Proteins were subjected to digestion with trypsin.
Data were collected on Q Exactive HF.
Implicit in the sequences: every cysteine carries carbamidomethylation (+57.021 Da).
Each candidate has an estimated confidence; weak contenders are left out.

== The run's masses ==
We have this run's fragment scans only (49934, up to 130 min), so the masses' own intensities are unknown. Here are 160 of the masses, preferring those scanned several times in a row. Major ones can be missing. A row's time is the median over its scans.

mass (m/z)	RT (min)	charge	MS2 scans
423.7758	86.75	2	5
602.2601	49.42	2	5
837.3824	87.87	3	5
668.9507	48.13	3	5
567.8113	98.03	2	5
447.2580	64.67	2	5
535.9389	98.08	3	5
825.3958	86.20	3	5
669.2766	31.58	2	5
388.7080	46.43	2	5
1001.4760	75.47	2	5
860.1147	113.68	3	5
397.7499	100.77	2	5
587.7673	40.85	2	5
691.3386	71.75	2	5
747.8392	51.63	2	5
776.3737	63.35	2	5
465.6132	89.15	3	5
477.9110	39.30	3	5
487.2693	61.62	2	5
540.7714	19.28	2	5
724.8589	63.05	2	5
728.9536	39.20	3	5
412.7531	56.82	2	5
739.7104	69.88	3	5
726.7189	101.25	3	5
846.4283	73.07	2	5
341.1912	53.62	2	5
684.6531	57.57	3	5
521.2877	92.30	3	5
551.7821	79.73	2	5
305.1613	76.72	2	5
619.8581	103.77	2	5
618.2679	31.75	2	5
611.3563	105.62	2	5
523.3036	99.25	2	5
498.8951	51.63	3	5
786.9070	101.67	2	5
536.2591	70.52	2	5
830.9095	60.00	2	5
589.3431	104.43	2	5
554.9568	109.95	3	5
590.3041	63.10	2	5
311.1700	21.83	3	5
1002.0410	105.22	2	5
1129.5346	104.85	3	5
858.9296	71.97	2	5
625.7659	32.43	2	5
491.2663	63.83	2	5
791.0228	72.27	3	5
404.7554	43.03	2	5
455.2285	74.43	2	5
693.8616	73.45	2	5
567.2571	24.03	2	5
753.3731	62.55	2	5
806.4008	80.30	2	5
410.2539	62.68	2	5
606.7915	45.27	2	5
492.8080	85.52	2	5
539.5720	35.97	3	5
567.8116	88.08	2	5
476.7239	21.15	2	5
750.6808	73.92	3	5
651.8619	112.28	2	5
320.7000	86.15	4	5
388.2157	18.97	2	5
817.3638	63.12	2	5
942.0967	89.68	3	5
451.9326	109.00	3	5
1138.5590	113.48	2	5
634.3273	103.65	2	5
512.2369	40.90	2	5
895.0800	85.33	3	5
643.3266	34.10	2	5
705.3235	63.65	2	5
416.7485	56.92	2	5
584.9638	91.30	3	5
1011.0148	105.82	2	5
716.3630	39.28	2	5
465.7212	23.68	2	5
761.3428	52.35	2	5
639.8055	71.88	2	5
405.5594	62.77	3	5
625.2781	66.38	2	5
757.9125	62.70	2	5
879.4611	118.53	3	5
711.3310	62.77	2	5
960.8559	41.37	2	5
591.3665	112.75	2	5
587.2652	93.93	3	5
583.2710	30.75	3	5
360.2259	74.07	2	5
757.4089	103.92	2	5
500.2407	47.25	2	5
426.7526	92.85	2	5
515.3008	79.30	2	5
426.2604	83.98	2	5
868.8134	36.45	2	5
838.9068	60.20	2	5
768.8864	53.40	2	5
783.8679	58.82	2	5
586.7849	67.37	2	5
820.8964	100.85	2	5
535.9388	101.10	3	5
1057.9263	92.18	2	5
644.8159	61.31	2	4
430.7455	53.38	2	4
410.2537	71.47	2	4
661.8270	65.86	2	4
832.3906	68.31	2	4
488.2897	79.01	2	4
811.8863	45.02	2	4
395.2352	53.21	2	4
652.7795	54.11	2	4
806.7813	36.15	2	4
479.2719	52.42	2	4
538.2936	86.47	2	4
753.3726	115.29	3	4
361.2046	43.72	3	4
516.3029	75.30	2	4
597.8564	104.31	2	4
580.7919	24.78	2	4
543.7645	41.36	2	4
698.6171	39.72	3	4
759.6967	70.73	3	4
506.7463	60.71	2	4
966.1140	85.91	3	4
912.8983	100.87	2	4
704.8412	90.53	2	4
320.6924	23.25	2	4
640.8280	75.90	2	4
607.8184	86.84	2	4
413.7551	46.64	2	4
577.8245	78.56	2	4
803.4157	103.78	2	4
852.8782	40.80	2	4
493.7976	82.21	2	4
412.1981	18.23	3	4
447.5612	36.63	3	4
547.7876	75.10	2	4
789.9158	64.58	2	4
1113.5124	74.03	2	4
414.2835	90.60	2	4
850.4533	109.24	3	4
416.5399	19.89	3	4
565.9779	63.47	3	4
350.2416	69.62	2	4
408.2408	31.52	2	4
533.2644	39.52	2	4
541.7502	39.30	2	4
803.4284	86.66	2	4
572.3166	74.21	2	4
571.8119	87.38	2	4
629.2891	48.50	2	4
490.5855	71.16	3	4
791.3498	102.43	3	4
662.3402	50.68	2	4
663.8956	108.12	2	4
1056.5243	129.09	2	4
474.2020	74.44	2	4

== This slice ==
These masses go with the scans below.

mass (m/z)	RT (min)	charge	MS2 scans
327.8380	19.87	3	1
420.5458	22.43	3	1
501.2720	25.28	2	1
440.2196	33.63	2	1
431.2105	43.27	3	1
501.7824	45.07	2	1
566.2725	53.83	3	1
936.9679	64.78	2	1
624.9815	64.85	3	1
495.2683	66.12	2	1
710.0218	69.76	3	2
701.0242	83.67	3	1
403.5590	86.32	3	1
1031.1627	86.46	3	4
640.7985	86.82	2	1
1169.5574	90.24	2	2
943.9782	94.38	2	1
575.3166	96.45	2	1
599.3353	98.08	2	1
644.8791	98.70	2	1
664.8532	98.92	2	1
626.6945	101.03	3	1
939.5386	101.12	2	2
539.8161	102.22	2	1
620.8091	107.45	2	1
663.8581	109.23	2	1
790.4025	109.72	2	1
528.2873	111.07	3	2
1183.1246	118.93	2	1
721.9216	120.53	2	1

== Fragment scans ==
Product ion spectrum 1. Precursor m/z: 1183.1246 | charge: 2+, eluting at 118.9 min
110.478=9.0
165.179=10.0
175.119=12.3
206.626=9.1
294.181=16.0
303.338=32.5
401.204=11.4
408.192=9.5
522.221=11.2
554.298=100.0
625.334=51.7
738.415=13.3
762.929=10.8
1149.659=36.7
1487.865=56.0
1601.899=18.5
Marked peaks: 294.181 (y2) | 401.204 (b4) | 408.192 (internal PYF) | 554.298 (y4) | 625.334 (y5) | 738.415 (y6) | 1149.659 (y10) | 1487.865 (y13) | 1601.899 (y14)
Sequence: ITDAYAENPQIANLLLAPYFK
Chance of being right: 90%

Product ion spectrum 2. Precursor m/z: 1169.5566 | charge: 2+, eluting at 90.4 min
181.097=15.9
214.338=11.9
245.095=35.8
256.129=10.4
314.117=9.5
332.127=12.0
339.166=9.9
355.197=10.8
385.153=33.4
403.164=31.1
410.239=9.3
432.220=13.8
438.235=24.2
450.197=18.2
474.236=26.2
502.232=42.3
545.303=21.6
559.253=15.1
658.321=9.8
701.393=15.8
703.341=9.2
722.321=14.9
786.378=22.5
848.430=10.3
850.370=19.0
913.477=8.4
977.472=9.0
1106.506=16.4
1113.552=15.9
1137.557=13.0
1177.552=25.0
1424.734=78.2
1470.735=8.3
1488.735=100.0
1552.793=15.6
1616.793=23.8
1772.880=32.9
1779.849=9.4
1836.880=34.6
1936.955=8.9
Marked peaks: 181.097 (b2-CH4SO) | 245.095 (b2) | 256.129 (internal PSA) | 314.117 (b3-H2O) | 332.127 (b3) | 339.166 (b4-CH4SO) | 355.197 (internal PSAV) | 385.153 (b4-H2O) | 403.164 (b4) | 432.220 (y3) | 438.235 (b5-CH4SO) | 474.236 (a5) | 502.232 (b5) | 545.303 (y4) | 559.253 (b6) | 658.321 (b7-CH4SO) | 701.393 (y6) | 722.321 (b7) | 786.378 (b8-CH4SO) | 848.430 (y7) | 850.370 (b8) | 913.477 (y8-CH4SO) | 977.472 (y8) | 1106.506 (y9) | 1113.552 (y10-CH4SO) | 1137.557 (precursor-CH4SO++) | 1177.552 (y10) | 1424.734 (y13-CH4SO) | 1470.735 (y13-H2O) | 1488.735 (y13) | 1552.793 (y14-CH4SO) | 1616.793 (y14) | 1772.880 (y16-CH4SO) | 1779.849 (y15) | 1836.880 (y16)
Sequence: M(ox)PSAVGYQPTLAEEM(ox)GVLQER
Chance of being right: 99%

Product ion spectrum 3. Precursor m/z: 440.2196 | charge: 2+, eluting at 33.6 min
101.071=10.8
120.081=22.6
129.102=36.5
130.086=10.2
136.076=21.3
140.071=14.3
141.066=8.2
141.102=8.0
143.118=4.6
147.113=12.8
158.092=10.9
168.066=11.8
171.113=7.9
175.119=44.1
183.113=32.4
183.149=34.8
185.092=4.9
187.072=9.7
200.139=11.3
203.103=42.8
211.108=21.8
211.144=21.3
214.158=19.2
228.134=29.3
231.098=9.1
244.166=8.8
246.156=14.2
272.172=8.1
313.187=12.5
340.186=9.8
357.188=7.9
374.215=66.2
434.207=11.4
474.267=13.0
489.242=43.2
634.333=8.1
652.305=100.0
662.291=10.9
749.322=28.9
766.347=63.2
Marked peaks: 101.071 (imm Q) | 136.076 (imm Y) | 158.092 (y1-NH3) | 175.119 (y1) | 200.139 (a2) | 211.108 (b2-NH3) | 228.134 (b2) | 246.156 (y2) | 357.188 (y3-NH3) | 374.215 (y3) | 489.242 (y4) | 652.305 (y5) | 749.322 (y6-NH3) | 766.347 (y6)
Sequence: LNYDQAR
Chance of being right: 99%

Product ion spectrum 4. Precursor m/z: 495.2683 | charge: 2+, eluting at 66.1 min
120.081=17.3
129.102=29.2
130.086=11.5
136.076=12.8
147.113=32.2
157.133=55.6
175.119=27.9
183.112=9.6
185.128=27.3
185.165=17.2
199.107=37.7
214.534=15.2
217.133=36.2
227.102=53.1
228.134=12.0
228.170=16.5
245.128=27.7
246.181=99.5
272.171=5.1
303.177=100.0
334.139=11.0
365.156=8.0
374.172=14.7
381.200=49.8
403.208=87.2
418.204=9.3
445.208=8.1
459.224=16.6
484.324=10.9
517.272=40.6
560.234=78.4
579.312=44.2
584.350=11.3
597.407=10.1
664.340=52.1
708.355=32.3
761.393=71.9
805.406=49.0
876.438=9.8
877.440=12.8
Marked peaks: 120.081 (imm F) | 129.102 (y1-H2O) | 130.086 (y1-NH3) | 147.113 (y1) | 157.133 (a2) | 185.128 (b2) | 228.170 (y2-H2O) | 246.181 (y2) | 334.139 (internal FAD) | 374.172 (internal PEF) | 403.208 (y7++) | 445.208 (internal APEF) | 560.234 (internal PEFAD) | 579.312 (y5) | 708.355 (y6) | 805.406 (y7) | 876.438 (y8)
Sequence: LAPEFADVK
Chance of being right: 99%
Probably mixed in: AGVPFVDQR/2 at m/z 494.76, with 175.119 (y1) | 228.134 (b3) | 303.177 (y2) | 418.204 (y3) | 517.272 (y4) | 664.340 (y5) | 761.393 (y6)

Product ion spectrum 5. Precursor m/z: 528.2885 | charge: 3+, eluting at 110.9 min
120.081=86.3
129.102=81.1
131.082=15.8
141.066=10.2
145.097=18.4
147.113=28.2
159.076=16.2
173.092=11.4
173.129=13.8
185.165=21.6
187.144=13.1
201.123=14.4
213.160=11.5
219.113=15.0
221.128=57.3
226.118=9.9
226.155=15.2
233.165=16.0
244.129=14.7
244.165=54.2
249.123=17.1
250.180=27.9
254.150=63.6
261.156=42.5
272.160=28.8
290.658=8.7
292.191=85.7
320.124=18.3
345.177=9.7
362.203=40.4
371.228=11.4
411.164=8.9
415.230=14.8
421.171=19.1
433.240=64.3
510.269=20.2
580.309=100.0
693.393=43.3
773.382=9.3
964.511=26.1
Marked peaks: 120.081 (imm F) | 129.102 (y1-H2O) | 131.082 (y2++) | 141.066 (b2-H2O) | 147.113 (y1) | 159.076 (b2) | 173.092 (y3-NH3++) | 173.129 (internal VT-CO) | 185.165 (internal LV-CO) | 201.123 (internal VT) | 213.160 (internal LV) | 219.113 (internal FA) | 221.128 (internal TF-CO) | 244.129 (y2-NH3) | 244.165 (a3) | 249.123 (internal TF) | 254.150 (b3-H2O) | 261.156 (y2) | 272.160 (b3) | 290.658 (y5++) | 320.124 (internal FGD) | 345.177 (y3-NH3) | 362.203 (y3) | 371.228 (b4) | 415.230 (y4-H2O) | 421.171 (internal TFGD) | 433.240 (y4) | 580.309 (y5) | 693.393 (y6) | 773.382 (b8-H2O) | 964.511 (y9)
Sequence: GTLVTFGDVLFATNK
Chance of being right: 99%

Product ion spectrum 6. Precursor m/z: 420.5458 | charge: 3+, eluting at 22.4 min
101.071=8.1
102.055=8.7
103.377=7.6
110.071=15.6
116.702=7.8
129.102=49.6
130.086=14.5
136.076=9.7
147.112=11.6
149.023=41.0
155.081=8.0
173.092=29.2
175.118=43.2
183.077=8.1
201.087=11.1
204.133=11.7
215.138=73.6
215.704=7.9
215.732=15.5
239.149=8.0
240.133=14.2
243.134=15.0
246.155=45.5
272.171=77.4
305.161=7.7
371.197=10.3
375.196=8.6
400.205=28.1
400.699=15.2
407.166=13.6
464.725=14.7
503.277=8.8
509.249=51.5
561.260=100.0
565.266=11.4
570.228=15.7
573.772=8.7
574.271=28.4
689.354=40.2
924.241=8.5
Marked peaks: 101.071 (imm Q) | 102.055 (imm E) | 173.092 (internal EA-CO) | 175.118 (y1) | 183.077 (internal EA-H2O) | 201.087 (internal EA) | 215.138 (a2) | 243.134 (b2) | 246.155 (y2) | 375.196 (y3) | 400.205 (y7-H2O++) | 400.699 (y7-NH3++) | 464.725 (y8-H2O++) | 509.249 (y9++) | 561.260 (y5) | 573.772 (y10++) | 689.354 (y6)
Sequence: LEAEQKGEEAR
Chance of being right: 99%

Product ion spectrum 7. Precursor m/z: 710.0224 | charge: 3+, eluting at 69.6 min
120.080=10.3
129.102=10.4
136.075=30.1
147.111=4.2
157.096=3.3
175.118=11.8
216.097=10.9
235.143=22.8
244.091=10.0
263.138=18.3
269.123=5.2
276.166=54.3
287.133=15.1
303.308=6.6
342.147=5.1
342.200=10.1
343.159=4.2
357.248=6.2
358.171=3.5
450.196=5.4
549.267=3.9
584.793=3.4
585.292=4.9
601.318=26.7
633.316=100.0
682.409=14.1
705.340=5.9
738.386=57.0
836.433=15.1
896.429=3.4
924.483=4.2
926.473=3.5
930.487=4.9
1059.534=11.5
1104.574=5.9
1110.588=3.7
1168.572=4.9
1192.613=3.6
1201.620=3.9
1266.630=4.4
Marked peaks: 129.102 (internal VG-CO) | 136.075 (imm Y) | 157.096 (internal VG) | 175.118 (y1) | 216.097 (internal SQ) | 235.143 (a2) | 263.138 (b2) | 269.123 (internal SQA-H2O) | 276.166 (y2) | 287.133 (internal SQA) | 342.147 (internal PPM(ox)) | 358.171 (internal SQAA) | 450.196 (internal YSQA) | 549.267 (b5) | 584.793 (y10++) | 585.292 (y10++ M+1) | 601.318 (y11-CH4SO++) | 633.316 (y11++) | 705.340 (y13++) | 738.386 (y6) | 924.483 (y8) | 1104.574 (y10-CH4SO) | 1168.572 (y10) | 1201.620 (y11-CH4SO)
Sequence: VYSQAAVGSPPM(ox)SVPHLDTR
Chance of being right: 90%

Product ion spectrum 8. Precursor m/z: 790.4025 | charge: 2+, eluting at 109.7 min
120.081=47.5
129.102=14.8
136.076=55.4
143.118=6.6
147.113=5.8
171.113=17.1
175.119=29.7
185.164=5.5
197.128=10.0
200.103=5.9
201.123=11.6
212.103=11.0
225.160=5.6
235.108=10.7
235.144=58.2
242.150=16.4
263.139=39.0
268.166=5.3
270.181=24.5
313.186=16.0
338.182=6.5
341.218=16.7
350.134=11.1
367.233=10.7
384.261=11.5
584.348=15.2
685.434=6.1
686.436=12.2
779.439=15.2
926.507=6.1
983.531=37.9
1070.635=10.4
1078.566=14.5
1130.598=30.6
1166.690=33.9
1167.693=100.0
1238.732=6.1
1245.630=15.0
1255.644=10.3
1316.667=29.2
Marked peaks: 120.081 (imm F) | 136.076 (imm Y) | 175.119 (y1) | 235.108 (internal YA) | 235.144 (a2) | 263.139 (b2) | 338.182 (y2) | 341.218 (internal NIL) | 350.134 (internal YAD) | 779.439 (y6) | 926.507 (y7) | 983.531 (y8) | 1130.598 (y9) | 1245.630 (y10) | 1316.667 (y11)
Sequence: VYADFGFTNILYR isolated at M+1
Chance of being right: 99%

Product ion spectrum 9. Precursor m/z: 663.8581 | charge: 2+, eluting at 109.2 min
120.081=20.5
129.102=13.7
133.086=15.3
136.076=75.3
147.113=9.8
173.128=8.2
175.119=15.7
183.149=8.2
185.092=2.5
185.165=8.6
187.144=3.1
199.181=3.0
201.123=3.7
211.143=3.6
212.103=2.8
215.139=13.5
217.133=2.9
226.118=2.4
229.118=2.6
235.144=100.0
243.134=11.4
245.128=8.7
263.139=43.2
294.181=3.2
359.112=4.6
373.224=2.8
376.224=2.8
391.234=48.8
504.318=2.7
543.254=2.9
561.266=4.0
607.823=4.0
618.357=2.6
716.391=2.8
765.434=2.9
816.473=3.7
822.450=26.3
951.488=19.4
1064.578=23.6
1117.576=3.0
Marked peaks: 120.081 (imm F) | 129.102 (y1-H2O) | 136.076 (imm Y) | 147.113 (y1) | 183.149 (internal LP-CO) | 211.143 (internal LP) | 215.139 (internal IE-CO) | 235.144 (a2) | 243.134 (internal IE) | 245.128 (b2-H2O) | 263.139 (b2) | 294.181 (y2) | 373.224 (y3-H2O) | 376.224 (b3) | 391.234 (y3) | 504.318 (y4) | 618.357 (y5) | 765.434 (y6) | 822.450 (y7) | 951.488 (y8) | 1064.578 (y9)
Sequence: YVIEGFNLPFK
Chance of being right: 99%

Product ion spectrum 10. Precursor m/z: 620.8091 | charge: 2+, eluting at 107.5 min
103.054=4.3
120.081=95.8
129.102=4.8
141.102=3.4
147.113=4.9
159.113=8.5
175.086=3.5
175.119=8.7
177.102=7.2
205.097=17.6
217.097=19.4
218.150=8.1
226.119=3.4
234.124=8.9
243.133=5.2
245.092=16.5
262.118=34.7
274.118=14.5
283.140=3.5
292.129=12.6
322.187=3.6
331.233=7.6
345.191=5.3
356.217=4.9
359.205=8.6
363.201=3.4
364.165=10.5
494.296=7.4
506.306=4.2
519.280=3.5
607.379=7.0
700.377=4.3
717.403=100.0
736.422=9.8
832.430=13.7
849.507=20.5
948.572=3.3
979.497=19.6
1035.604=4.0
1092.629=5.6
Marked peaks: 120.081 (imm F) | 175.119 (y1) | 234.124 (a2) | 245.092 (b2-NH3) | 262.118 (b2) | 283.140 (internal PNA) | 322.187 (y2) | 359.205 (y6++) | 506.306 (y4) | 700.377 (y6-NH3) | 717.403 (y6) | 832.430 (y7) | 979.497 (y8)
Sequence: FNFDPNALFR
Chance of being right: 99%

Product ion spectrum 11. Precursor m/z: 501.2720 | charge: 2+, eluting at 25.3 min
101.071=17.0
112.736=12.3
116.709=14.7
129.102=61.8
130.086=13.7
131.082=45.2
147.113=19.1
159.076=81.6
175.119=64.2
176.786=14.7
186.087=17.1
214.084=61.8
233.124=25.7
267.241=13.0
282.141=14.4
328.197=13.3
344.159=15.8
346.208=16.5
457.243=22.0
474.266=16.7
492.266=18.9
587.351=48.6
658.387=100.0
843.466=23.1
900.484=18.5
Marked peaks: 101.071 (imm Q) | 129.102 (y1-H2O) | 130.086 (y1-NH3) | 131.082 (a2) | 147.113 (y1) | 159.076 (b2) | 186.087 (internal GQ) | 328.197 (y3-H2O) | 344.159 (b4) | 346.208 (y3) | 457.243 (y4-NH3) | 474.266 (y4) | 492.266 (precursor-H2O++) | 587.351 (y5) | 658.387 (y6) | 843.466 (y8) | 900.484 (y9)
Sequence: TGGQALQQAK
Chance of being right: 99%

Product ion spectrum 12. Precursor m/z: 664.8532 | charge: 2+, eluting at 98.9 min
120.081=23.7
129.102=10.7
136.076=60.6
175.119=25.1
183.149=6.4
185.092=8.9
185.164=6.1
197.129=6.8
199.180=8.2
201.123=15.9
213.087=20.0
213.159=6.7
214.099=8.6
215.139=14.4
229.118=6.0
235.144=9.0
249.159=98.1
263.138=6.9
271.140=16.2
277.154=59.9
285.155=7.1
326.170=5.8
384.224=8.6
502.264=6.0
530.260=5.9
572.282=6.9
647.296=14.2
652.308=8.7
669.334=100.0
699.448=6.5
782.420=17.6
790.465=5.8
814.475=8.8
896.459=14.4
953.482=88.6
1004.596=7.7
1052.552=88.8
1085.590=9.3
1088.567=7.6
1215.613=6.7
Marked peaks: 120.081 (imm F) | 136.076 (imm Y) | 175.119 (y1) | 235.144 (internal YV-CO) | 249.159 (a2) | 263.138 (internal YV) | 271.140 (internal VGN) | 277.154 (b2) | 285.155 (internal GNL) | 384.224 (internal VGNL) | 530.260 (b5-NH3) | 572.282 (y4) | 652.308 (y5-NH3) | 669.334 (y5) | 782.420 (y6) | 896.459 (y7) | 953.482 (y8) | 1052.552 (y9) | 1215.613 (y10)
Sequence: LYVGNLPYSFR
Chance of being right: 99%

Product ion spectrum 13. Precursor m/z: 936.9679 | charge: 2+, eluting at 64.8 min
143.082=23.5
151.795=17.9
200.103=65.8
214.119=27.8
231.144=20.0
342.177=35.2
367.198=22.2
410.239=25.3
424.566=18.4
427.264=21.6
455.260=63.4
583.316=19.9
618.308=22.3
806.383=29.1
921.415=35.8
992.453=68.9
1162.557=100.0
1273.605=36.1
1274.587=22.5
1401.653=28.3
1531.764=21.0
Marked peaks: 143.082 (b2) | 200.103 (internal AQ) | 214.119 (b3) | 342.177 (b4) | 427.264 (a5) | 455.260 (b5) | 583.316 (b6) | 618.308 (y5) | 806.383 (y7) | 921.415 (y8) | 992.453 (y9) | 1162.557 (y11) | 1401.653 (y13-NH3) | 1531.764 (y14)
Sequence: AAAQLQQGLADTSDENLK
Chance of being right: 99%

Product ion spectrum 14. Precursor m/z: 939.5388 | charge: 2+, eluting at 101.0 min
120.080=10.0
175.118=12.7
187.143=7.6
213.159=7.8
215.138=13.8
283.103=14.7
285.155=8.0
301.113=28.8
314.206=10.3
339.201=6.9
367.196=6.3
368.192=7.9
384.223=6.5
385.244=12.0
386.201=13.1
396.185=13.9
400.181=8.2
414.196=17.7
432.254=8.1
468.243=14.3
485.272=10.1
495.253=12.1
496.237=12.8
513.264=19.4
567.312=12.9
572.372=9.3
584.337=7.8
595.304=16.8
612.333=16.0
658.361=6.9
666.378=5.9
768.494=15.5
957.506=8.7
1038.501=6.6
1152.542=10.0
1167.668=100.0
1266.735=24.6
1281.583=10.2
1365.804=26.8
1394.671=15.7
Marked peaks: 213.159 (internal LV) | 283.103 (b3-H2O) | 285.155 (internal GNL) | 301.113 (b3) | 384.223 (internal GNLV) | 386.201 (a4) | 396.185 (b4-H2O) | 400.181 (internal PSQS) | 414.196 (b4) | 485.272 (a5) | 495.253 (b5-H2O) | 496.237 (b5-NH3) | 513.264 (b5) | 572.372 (y5) | 584.337 (y11++) | 595.304 (b6-NH3) | 612.333 (b6) | 768.494 (y7) | 1167.668 (y11) | 1266.735 (y12) | 1365.804 (y13)
Sequence: EGNLVVVPSQSPVLAQLK
Chance of being right: 90%

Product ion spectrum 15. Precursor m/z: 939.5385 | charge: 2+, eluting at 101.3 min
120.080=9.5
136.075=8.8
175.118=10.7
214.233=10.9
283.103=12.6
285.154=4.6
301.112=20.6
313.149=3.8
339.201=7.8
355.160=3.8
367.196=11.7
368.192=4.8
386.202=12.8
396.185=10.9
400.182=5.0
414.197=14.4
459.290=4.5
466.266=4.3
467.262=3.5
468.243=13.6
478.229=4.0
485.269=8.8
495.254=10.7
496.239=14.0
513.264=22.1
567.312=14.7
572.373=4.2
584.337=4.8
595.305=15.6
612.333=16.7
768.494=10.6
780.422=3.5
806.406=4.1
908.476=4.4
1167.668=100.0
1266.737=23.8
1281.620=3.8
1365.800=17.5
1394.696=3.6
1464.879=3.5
Same precursor as scan 14 and at about the same time. The peaks in common include that scan's b5, b6, y5, y7, y11, y11++, y12 and y13.
Marked peaks: 283.103 (b3-H2O) | 285.154 (internal GNL) | 301.112 (b3) | 313.149 (internal PSQ) | 386.202 (a4) | 396.185 (b4-H2O) | 400.182 (internal PSQS) | 414.197 (b4) | 459.290 (y4) | 485.269 (a5) | 495.254 (b5-H2O) | 496.239 (b5-NH3) | 513.264 (b5) | 572.373 (y5) | 584.337 (y11++) | 595.305 (b6-NH3) | 612.333 (b6) | 768.494 (y7) | 1167.668 (y11) | 1266.737 (y12) | 1365.800 (y13) | 1464.879 (y14)
Sequence: EGNLVVVPSQSPVLAQLK
Chance of being right: 90%

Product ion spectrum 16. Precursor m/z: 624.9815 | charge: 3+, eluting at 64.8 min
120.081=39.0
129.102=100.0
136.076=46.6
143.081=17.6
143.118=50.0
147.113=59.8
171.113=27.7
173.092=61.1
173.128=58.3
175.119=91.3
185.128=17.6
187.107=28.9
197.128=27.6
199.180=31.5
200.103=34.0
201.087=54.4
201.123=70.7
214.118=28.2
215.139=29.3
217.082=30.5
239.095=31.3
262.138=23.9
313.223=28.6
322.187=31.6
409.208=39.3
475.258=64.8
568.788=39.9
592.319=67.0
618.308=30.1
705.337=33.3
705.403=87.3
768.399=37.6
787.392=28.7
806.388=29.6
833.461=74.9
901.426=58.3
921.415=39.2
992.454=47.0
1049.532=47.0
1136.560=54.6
The same neutral mass as scan 13, in a different charge state and at about the same time. Shared peaks include scan 13's b2, b3, y5, y7, y8 and y9.
Marked peaks: 129.102 (y1-H2O) | 143.081 (b2) | 147.113 (y1) | 214.118 (b3) | 618.308 (y5) | 705.337 (y6) | 768.399 (b8) | 806.388 (y7) | 921.415 (y8) | 992.454 (y9) | 1049.532 (b11-H2O)
Sequence: AAAQLQQGLADTSDENLK
Chance of being right: 99%

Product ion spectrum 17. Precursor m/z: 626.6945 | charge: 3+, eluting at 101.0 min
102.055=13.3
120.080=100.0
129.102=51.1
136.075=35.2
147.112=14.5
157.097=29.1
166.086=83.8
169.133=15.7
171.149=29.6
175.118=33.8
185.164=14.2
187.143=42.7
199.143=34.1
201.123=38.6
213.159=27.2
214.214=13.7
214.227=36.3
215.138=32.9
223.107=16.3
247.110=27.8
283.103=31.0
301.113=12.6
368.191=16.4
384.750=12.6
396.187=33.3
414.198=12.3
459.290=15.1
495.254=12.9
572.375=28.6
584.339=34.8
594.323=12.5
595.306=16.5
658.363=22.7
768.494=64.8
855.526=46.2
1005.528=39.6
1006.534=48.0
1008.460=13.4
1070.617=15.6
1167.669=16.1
Same neutral mass as scan 15, at another charge and at about the same time. The peaks in common include that scan's b3, b4, y4, y5, y7, y11 and y11++.
Marked peaks: 102.055 (a1) | 129.102 (y1-H2O) | 147.112 (y1) | 171.149 (internal VV-CO) | 185.164 (internal LV-CO) | 199.143 (internal VV) | 213.159 (internal LV) | 283.103 (b3-H2O) | 301.113 (b3) | 384.750 (y7++) | 396.187 (b4-H2O) | 414.198 (b4) | 459.290 (y4) | 495.254 (b5-H2O) | 572.375 (y5) | 584.339 (y11++) | 594.323 (b6-H2O) | 595.306 (b6-NH3) | 768.494 (y7) | 855.526 (y8) | 1005.528 (b10-H2O) | 1006.534 (b10-H2O M+1) | 1070.617 (y10) | 1167.669 (y11)
Sequence: EGNLVVVPSQSPVLAQLK
Chance of being right: 99%

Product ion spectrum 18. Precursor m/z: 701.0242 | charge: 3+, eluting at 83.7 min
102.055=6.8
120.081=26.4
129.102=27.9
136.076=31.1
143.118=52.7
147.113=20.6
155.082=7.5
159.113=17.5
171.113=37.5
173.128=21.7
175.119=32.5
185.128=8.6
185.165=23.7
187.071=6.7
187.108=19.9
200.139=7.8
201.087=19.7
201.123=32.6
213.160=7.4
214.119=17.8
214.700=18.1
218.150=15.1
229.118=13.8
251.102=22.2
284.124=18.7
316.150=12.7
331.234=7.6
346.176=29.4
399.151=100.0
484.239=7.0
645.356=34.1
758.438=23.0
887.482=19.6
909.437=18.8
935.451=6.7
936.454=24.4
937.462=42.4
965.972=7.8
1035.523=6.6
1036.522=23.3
Marked peaks: 102.055 (imm E) | 120.081 (imm F) | 129.102 (y1-H2O) | 143.118 (a2) | 147.113 (y1) | 171.113 (b2) | 200.139 (y2-H2O) | 201.123 (y2-NH3) | 218.150 (y2) | 331.234 (y3) | 645.356 (y6) | 758.438 (y7) | 887.482 (y8) | 909.437 (y18++) | 965.972 (y19++)
Sequence: AVISGFHDATGSAEINAELAK
Chance of being right: 90%

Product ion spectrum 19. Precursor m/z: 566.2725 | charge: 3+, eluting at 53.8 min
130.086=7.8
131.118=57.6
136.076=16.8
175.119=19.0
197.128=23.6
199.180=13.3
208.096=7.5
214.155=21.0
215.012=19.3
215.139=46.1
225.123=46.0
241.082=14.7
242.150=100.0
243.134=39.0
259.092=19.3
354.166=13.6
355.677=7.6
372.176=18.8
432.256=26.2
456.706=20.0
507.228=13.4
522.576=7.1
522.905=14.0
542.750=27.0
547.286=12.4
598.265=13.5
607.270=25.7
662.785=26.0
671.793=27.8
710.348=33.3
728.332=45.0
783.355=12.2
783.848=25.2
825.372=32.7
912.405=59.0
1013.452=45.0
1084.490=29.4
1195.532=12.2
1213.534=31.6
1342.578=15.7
Marked peaks: 130.086 (y1-NH3) | 136.076 (imm Y) | 214.155 (a2) | 215.139 (internal IE-CO) | 225.123 (b2-NH3) | 241.082 (internal EE-H2O) | 242.150 (b2) | 243.134 (internal IE) | 259.092 (internal EE) | 354.166 (internal IEE-H2O) | 355.677 (y5++) | 372.176 (internal IEE) | 432.256 (y3) | 456.706 (y7++) | 507.228 (y8++) | 542.750 (y9++) | 547.286 (y4) | 598.265 (y10-H2O++) | 607.270 (y10++) | 662.785 (y11-H2O++) | 671.793 (y11++) | 710.348 (y5) | 728.332 (y12++) | 783.355 (y13-H2O++) | 783.848 (y13-NH3++) | 825.372 (y6) | 912.405 (y7) | 1013.452 (y8) | 1084.490 (y9) | 1195.532 (y10-H2O) | 1213.534 (y10) | 1342.578 (y11)
Sequence: LQIEEATSDYDREK
Chance of being right: 99%

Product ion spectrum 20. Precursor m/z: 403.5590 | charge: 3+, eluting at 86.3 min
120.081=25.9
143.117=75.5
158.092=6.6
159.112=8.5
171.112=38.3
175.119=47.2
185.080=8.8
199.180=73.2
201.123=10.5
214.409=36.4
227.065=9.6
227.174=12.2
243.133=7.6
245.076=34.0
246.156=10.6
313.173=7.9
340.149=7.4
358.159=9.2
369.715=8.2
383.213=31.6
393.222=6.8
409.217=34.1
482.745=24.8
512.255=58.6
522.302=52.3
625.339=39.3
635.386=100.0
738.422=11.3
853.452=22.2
Marked peaks: 158.092 (y1-NH3) | 175.119 (y1) | 199.180 (a2) | 227.065 (internal ED-H2O) | 227.174 (b2) | 243.133 (internal IE) | 245.076 (internal ED) | 246.156 (y2) | 313.173 (y5++) | 340.149 (internal IED-H2O) | 358.159 (internal IED) | 369.715 (y6++) | 383.213 (y3) | 482.745 (y8-H2O++) | 512.255 (y4) | 625.339 (y5) | 738.422 (y6) | 853.452 (y7)
Sequence: LIEDLLEHAR
Chance of being right: 99%

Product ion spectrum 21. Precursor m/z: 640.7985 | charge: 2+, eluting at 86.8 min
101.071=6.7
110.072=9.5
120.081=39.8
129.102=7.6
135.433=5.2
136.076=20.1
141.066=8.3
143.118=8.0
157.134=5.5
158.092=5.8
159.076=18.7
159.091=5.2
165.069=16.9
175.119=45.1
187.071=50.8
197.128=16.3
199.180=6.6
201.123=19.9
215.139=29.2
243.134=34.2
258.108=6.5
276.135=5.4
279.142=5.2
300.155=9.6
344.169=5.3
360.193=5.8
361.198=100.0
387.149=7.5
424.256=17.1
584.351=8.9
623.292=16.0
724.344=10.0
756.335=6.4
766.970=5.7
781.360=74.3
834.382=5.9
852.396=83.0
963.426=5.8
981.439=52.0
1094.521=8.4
Marked peaks: 120.081 (imm F) | 158.092 (y1-NH3) | 159.076 (a2) | 159.091 (imm W) | 175.119 (y1) | 187.071 (b2) | 215.139 (internal EI-CO) | 243.134 (internal EI) | 258.108 (internal EAG) | 300.155 (b3) | 344.169 (y2-NH3) | 361.198 (y2) | 623.292 (y4) | 724.344 (y5) | 781.360 (y6) | 834.382 (y7-H2O) | 852.396 (y7) | 963.426 (y8-H2O) | 981.439 (y8) | 1094.521 (y9)
Sequence: GEIEAGTFDWR
Chance of being right: 99%

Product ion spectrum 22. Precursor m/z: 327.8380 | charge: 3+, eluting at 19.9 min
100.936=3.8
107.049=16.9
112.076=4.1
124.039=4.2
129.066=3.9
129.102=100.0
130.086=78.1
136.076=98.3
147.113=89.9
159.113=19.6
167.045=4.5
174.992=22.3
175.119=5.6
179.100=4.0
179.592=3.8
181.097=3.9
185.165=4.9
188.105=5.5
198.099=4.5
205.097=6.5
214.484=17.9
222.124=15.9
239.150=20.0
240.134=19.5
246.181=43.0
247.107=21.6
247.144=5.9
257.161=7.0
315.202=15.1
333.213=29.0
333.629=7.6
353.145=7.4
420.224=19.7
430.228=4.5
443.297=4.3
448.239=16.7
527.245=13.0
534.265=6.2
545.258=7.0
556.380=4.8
Marked peaks: 129.102 (y1-H2O) | 130.086 (y1-NH3) | 136.076 (imm Y) | 147.113 (y1) | 239.150 (b2-H2O) | 240.134 (b2-NH3) | 246.181 (y2) | 257.161 (b2) | 315.202 (y3-H2O) | 333.213 (y3) | 420.224 (b3) | 430.228 (y4-H2O) | 448.239 (y4) | 534.265 (b4) | 545.258 (y5-NH3)
Sequence: KQYNDSVK
Chance of being right: 99%

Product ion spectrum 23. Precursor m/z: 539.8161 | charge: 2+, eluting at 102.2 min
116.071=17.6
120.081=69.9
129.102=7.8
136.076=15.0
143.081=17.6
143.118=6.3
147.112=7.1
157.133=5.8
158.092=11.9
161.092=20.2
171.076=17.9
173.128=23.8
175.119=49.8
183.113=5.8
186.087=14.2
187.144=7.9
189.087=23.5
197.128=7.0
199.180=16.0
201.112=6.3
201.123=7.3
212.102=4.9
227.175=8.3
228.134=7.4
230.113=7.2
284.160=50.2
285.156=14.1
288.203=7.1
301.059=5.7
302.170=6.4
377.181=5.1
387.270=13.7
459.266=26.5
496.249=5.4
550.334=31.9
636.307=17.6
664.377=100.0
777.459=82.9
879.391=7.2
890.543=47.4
Marked peaks: 136.076 (imm Y) | 158.092 (y1-NH3) | 161.092 (a2) | 171.076 (b2-H2O) | 175.119 (y1) | 189.087 (b2) | 199.180 (internal LL-CO) | 227.175 (internal LL) | 228.134 (internal LN) | 284.160 (b3-H2O) | 288.203 (y2) | 302.170 (b3) | 377.181 (internal NYV) | 387.270 (y3) | 550.334 (y4) | 664.377 (y5) | 777.459 (y6) | 890.543 (y7)
Sequence: STLLNYVLR
Chance of being right: 99%

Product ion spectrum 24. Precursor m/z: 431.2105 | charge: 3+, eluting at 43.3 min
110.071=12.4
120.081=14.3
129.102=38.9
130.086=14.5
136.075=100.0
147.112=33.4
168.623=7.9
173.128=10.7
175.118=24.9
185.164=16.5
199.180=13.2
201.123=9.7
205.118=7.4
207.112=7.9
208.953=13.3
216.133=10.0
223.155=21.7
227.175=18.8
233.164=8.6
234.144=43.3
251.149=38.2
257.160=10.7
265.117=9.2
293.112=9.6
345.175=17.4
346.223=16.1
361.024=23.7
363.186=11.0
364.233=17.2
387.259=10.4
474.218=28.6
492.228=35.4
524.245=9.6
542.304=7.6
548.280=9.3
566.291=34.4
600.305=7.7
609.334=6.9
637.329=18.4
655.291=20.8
Marked peaks: 110.071 (imm H) | 129.102 (y1-H2O) | 130.086 (y1-NH3) | 136.075 (imm Y) | 147.112 (y1) | 173.128 (internal IS-CO) | 199.180 (internal LI-CO) | 201.123 (internal IS) | 216.133 (y2-H2O) | 223.155 (a2) | 227.175 (internal LI) | 234.144 (y2) | 251.149 (b2) | 265.117 (internal YE-CO) | 293.112 (internal YE) | 345.175 (y3-H2O) | 346.223 (b3-H2O) | 363.186 (y3) | 364.233 (b3) | 474.218 (y4-H2O) | 492.228 (y4) | 548.280 (b5-H2O) | 566.291 (b5) | 609.334 (a6) | 637.329 (b6) | 655.291 (y5)
Sequence: HLISDAYEESK
Chance of being right: 99%

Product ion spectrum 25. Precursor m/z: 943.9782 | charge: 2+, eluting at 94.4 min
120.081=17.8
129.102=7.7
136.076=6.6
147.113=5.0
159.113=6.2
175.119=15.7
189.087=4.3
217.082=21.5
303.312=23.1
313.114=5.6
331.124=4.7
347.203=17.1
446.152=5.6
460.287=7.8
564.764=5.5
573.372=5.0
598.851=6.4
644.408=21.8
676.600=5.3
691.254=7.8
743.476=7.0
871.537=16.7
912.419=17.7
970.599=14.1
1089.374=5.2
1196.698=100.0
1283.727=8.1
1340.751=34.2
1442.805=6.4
Marked peaks: 175.119 (y1) | 189.087 (a2) | 217.082 (b2) | 313.114 (b3-H2O) | 331.124 (b3) | 347.203 (y3) | 446.152 (b4) | 460.287 (y4) | 573.372 (y5) | 598.851 (y11++) | 644.408 (y6) | 691.254 (b7) | 743.476 (y7) | 871.537 (y8) | 970.599 (y9) | 1196.698 (y11) | 1283.727 (y12) | 1340.751 (y13)
Sequence: SENDTGSPEVQVALLTAR
Chance of being right: 99%

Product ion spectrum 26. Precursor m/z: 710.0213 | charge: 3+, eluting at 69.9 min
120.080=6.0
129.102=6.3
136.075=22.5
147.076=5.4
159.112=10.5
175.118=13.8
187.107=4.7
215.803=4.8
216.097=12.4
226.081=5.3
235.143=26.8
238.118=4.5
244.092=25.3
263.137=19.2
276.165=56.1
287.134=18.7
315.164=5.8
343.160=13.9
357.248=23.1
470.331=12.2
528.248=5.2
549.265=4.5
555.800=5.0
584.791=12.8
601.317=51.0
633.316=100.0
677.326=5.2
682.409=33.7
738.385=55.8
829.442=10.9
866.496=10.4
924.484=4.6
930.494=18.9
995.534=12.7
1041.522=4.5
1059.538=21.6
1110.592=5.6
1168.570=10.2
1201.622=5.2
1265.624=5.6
The same precursor as scan 7 and at about the same time. Shared peaks include that scan's b5, y1, y2, y6, y8, y10, y10++ and y11++.
Marked peaks: 136.075 (imm Y) | 159.112 (internal SV-CO) | 175.118 (y1) | 187.107 (internal SV) | 216.097 (internal SQ) | 235.143 (a2) | 263.137 (b2) | 276.165 (y2) | 287.134 (internal SQA) | 315.164 (internal AVGS) | 528.248 (internal PPM(ox)SV) | 549.265 (b5) | 584.791 (y10++) | 601.317 (y11-CH4SO++) | 633.316 (y11++) | 738.385 (y6) | 924.484 (y8) | 1168.570 (y10) | 1201.622 (y11-CH4SO) | 1265.624 (y11)
Sequence: VYSQAAVGSPPM(ox)SVPHLDTR
Chance of being right: 90%

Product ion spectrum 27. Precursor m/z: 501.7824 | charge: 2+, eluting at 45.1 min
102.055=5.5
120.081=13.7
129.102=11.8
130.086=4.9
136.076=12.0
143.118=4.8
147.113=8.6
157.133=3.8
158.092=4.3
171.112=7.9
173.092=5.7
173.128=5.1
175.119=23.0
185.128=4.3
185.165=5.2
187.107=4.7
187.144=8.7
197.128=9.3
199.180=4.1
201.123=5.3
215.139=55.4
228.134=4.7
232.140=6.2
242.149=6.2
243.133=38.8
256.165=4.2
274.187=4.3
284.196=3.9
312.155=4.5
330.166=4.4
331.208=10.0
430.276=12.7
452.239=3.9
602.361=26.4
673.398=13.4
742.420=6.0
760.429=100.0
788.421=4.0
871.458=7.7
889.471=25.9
Marked peaks: 102.055 (imm E) | 143.118 (internal AV-CO) | 158.092 (y1-NH3) | 171.112 (internal AV) | 173.092 (internal AT) | 175.119 (y1) | 215.139 (a2) | 232.140 (y2) | 243.133 (b2) | 256.165 (internal VVG) | 312.155 (b3-H2O) | 330.166 (b3) | 331.208 (y3) | 430.276 (y4) | 602.361 (y6) | 673.398 (y7) | 742.420 (y8-H2O) | 760.429 (y8) | 871.458 (y9-H2O) | 889.471 (y9)
Sequence: IESATAVVGR
Chance of being right: 99%

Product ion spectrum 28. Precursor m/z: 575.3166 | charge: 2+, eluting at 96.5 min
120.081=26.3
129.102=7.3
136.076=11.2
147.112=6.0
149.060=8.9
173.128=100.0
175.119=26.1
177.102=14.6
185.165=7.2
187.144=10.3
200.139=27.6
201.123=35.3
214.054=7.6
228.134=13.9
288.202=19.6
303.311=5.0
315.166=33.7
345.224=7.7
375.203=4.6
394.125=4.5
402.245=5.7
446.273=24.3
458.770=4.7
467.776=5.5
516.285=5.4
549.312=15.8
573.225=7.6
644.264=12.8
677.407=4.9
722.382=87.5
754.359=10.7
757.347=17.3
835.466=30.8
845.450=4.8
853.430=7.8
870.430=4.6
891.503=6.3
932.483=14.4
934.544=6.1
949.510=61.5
Marked peaks: 120.081 (imm F) | 173.128 (a2) | 175.119 (y1) | 200.139 (internal LN-CO) | 201.123 (b2) | 228.134 (internal LN) | 288.202 (y2) | 315.166 (b3) | 345.224 (y3) | 375.203 (internal NLF) | 446.273 (y4) | 722.382 (y6) | 835.466 (y7) | 932.483 (y8-NH3) | 949.510 (y8)
Sequence: SLNLFETGIR
Chance of being right: 99%

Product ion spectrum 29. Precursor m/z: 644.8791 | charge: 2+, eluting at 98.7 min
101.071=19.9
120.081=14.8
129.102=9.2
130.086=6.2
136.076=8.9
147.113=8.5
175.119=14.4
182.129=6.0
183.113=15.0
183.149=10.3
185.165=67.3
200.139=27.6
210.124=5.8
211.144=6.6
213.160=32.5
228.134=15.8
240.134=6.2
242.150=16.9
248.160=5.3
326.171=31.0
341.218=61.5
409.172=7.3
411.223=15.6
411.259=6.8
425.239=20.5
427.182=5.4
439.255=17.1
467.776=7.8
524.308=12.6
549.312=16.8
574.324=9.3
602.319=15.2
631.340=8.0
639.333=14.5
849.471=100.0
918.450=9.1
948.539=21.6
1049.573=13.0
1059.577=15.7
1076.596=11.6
Marked peaks: 101.071 (imm Q) | 129.102 (y1-H2O) | 130.086 (y1-NH3) | 136.076 (imm Y) | 147.113 (y1) | 183.149 (internal PI-CO) | 185.165 (a2) | 200.139 (internal QV-CO) | 211.144 (internal PI) | 213.160 (b2) | 228.134 (internal QV) | 242.150 (internal IQ) | 248.160 (y2) | 326.171 (internal PID) | 341.218 (b3) | 411.223 (y3) | 425.239 (y7++) | 439.255 (internal PIDL) | 524.308 (y4) | 602.319 (internal PIDLY) | 639.333 (y5) | 849.471 (y7) | 948.539 (y8) | 1059.577 (y9-NH3) | 1076.596 (y9)
Sequence: VIQVPIDLYTK
Chance of being right: 99%

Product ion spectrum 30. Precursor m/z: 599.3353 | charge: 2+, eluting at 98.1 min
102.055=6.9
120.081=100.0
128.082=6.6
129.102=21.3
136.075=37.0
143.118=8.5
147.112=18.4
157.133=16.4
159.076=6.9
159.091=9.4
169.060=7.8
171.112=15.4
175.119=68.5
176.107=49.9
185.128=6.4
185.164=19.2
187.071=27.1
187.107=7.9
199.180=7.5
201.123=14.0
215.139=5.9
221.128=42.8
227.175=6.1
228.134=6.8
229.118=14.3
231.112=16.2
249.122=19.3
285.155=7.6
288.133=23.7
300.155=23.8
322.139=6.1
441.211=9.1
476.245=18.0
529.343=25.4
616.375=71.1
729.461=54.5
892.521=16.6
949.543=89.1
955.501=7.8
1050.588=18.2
Marked peaks: 120.081 (imm F) | 136.075 (imm Y) | 143.118 (internal GL-CO) | 157.133 (internal LA-CO) | 159.076 (internal TG) | 171.112 (internal GL) | 175.119 (y1) | 185.128 (internal LA) | 201.123 (internal LS) | 221.128 (a2) | 231.112 (b2-H2O) | 249.122 (b2) | 288.133 (b3-H2O) | 322.139 (internal TGY) | 529.343 (y5) | 616.375 (y6) | 729.461 (y7) | 892.521 (y8) | 949.543 (y9) | 1050.588 (y10)
Sequence: FTGYLSGLAIR
Chance of being right: 99%

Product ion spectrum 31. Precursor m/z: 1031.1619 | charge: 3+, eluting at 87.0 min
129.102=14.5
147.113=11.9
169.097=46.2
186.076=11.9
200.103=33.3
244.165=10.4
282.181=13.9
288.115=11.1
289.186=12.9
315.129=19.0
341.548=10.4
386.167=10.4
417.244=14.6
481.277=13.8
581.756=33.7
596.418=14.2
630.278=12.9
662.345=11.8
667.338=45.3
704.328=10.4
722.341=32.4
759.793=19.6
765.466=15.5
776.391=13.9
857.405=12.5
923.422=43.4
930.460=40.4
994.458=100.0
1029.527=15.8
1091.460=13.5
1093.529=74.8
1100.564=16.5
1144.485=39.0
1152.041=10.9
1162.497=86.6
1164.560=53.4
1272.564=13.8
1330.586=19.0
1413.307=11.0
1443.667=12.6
Marked peaks: 129.102 (y1-H2O) | 147.113 (y1) | 169.097 (internal AP) | 200.103 (internal AQ) | 282.181 (internal PAL) | 289.186 (y3) | 315.129 (internal QAD) | 386.167 (internal AQAD) | 417.244 (y4) | 481.277 (internal PALAQ) | 662.345 (y7) | 704.328 (b7) | 776.391 (y8) | 923.422 (y9) | 930.460 (y10-CH4SO) | 994.458 (y10) | 1029.527 (y11-CH4SO) | 1091.460 (b11) | 1093.529 (y11) | 1100.564 (y12-CH4SO) | 1144.485 (b12-H2O) | 1162.497 (b12) | 1164.560 (y12) | 1330.586 (b14) | 1443.667 (b15)
Sequence: LVAM(ox)TGDGTNDAPALAQADVAVAM(ox)NSGTQAAK
Chance of being right: 90%

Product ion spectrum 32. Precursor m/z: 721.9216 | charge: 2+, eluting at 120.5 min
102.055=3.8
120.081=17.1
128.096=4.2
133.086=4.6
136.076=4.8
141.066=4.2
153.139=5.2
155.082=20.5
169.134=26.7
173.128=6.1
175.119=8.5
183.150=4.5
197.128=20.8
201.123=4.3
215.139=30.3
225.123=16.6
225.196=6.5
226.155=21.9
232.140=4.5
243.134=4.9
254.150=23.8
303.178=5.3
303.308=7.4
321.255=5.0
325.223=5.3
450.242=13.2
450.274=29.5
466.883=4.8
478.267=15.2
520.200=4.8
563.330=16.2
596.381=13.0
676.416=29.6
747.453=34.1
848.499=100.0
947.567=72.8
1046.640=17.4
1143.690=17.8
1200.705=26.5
Marked peaks: 102.055 (a1) | 120.081 (imm F) | 155.082 (internal GP) | 169.134 (internal PV-CO) | 173.128 (internal VT-CO) | 175.119 (y1) | 197.128 (internal PV) | 201.123 (internal VT) | 215.139 (a2) | 225.123 (b2-H2O) | 232.140 (y2) | 243.134 (b2) | 254.150 (internal GPV) | 303.178 (y3) | 450.242 (y4) | 478.267 (b5-H2O) | 563.330 (y5) | 676.416 (y6) | 747.453 (y7) | 848.499 (y8) | 947.567 (y9) | 1046.640 (y10) | 1143.690 (y11) | 1200.705 (y12)
Sequence: ELGPVVTALLFAGR
Chance of being right: 99%

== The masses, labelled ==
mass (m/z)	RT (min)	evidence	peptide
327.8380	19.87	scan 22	KQYNDSVK
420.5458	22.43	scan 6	LEAEQKGEEAR
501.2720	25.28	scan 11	TGGQALQQAK
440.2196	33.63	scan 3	LNYDQAR
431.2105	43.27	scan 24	HLISDAYEESK
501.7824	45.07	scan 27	IESATAVVGR
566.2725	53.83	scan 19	LQIEEATSDYDREK
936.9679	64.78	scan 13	AAAQLQQGLADTSDENLK
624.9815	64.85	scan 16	AAAQLQQGLADTSDENLK
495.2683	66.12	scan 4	LAPEFADVK
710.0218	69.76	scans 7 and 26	VYSQAAVGSPPM(ox)SVPHLDTR
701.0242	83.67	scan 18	AVISGFHDATGSAEINAELAK
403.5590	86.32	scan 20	LIEDLLEHAR
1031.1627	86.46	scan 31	LVAM(ox)TGDGTNDAPALAQADVAVAM(ox)NSGTQAAK
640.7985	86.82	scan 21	GEIEAGTFDWR
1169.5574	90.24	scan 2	M(ox)PSAVGYQPTLAEEM(ox)GVLQER
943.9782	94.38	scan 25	SENDTGSPEVQVALLTAR
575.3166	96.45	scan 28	SLNLFETGIR
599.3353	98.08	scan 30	FTGYLSGLAIR
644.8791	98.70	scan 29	VIQVPIDLYTK
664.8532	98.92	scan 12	LYVGNLPYSFR
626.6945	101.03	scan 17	EGNLVVVPSQSPVLAQLK
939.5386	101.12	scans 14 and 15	EGNLVVVPSQSPVLAQLK
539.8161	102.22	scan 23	STLLNYVLR
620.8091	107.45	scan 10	FNFDPNALFR
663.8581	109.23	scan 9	YVIEGFNLPFK
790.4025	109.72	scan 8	VYADFGFTNILYR isolated at M+1
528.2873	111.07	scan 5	GTLVTFGDVLFATNK
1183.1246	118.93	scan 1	ITDAYAENPQIANLLLAPYFK
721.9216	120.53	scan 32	ELGPVVTALLFAGR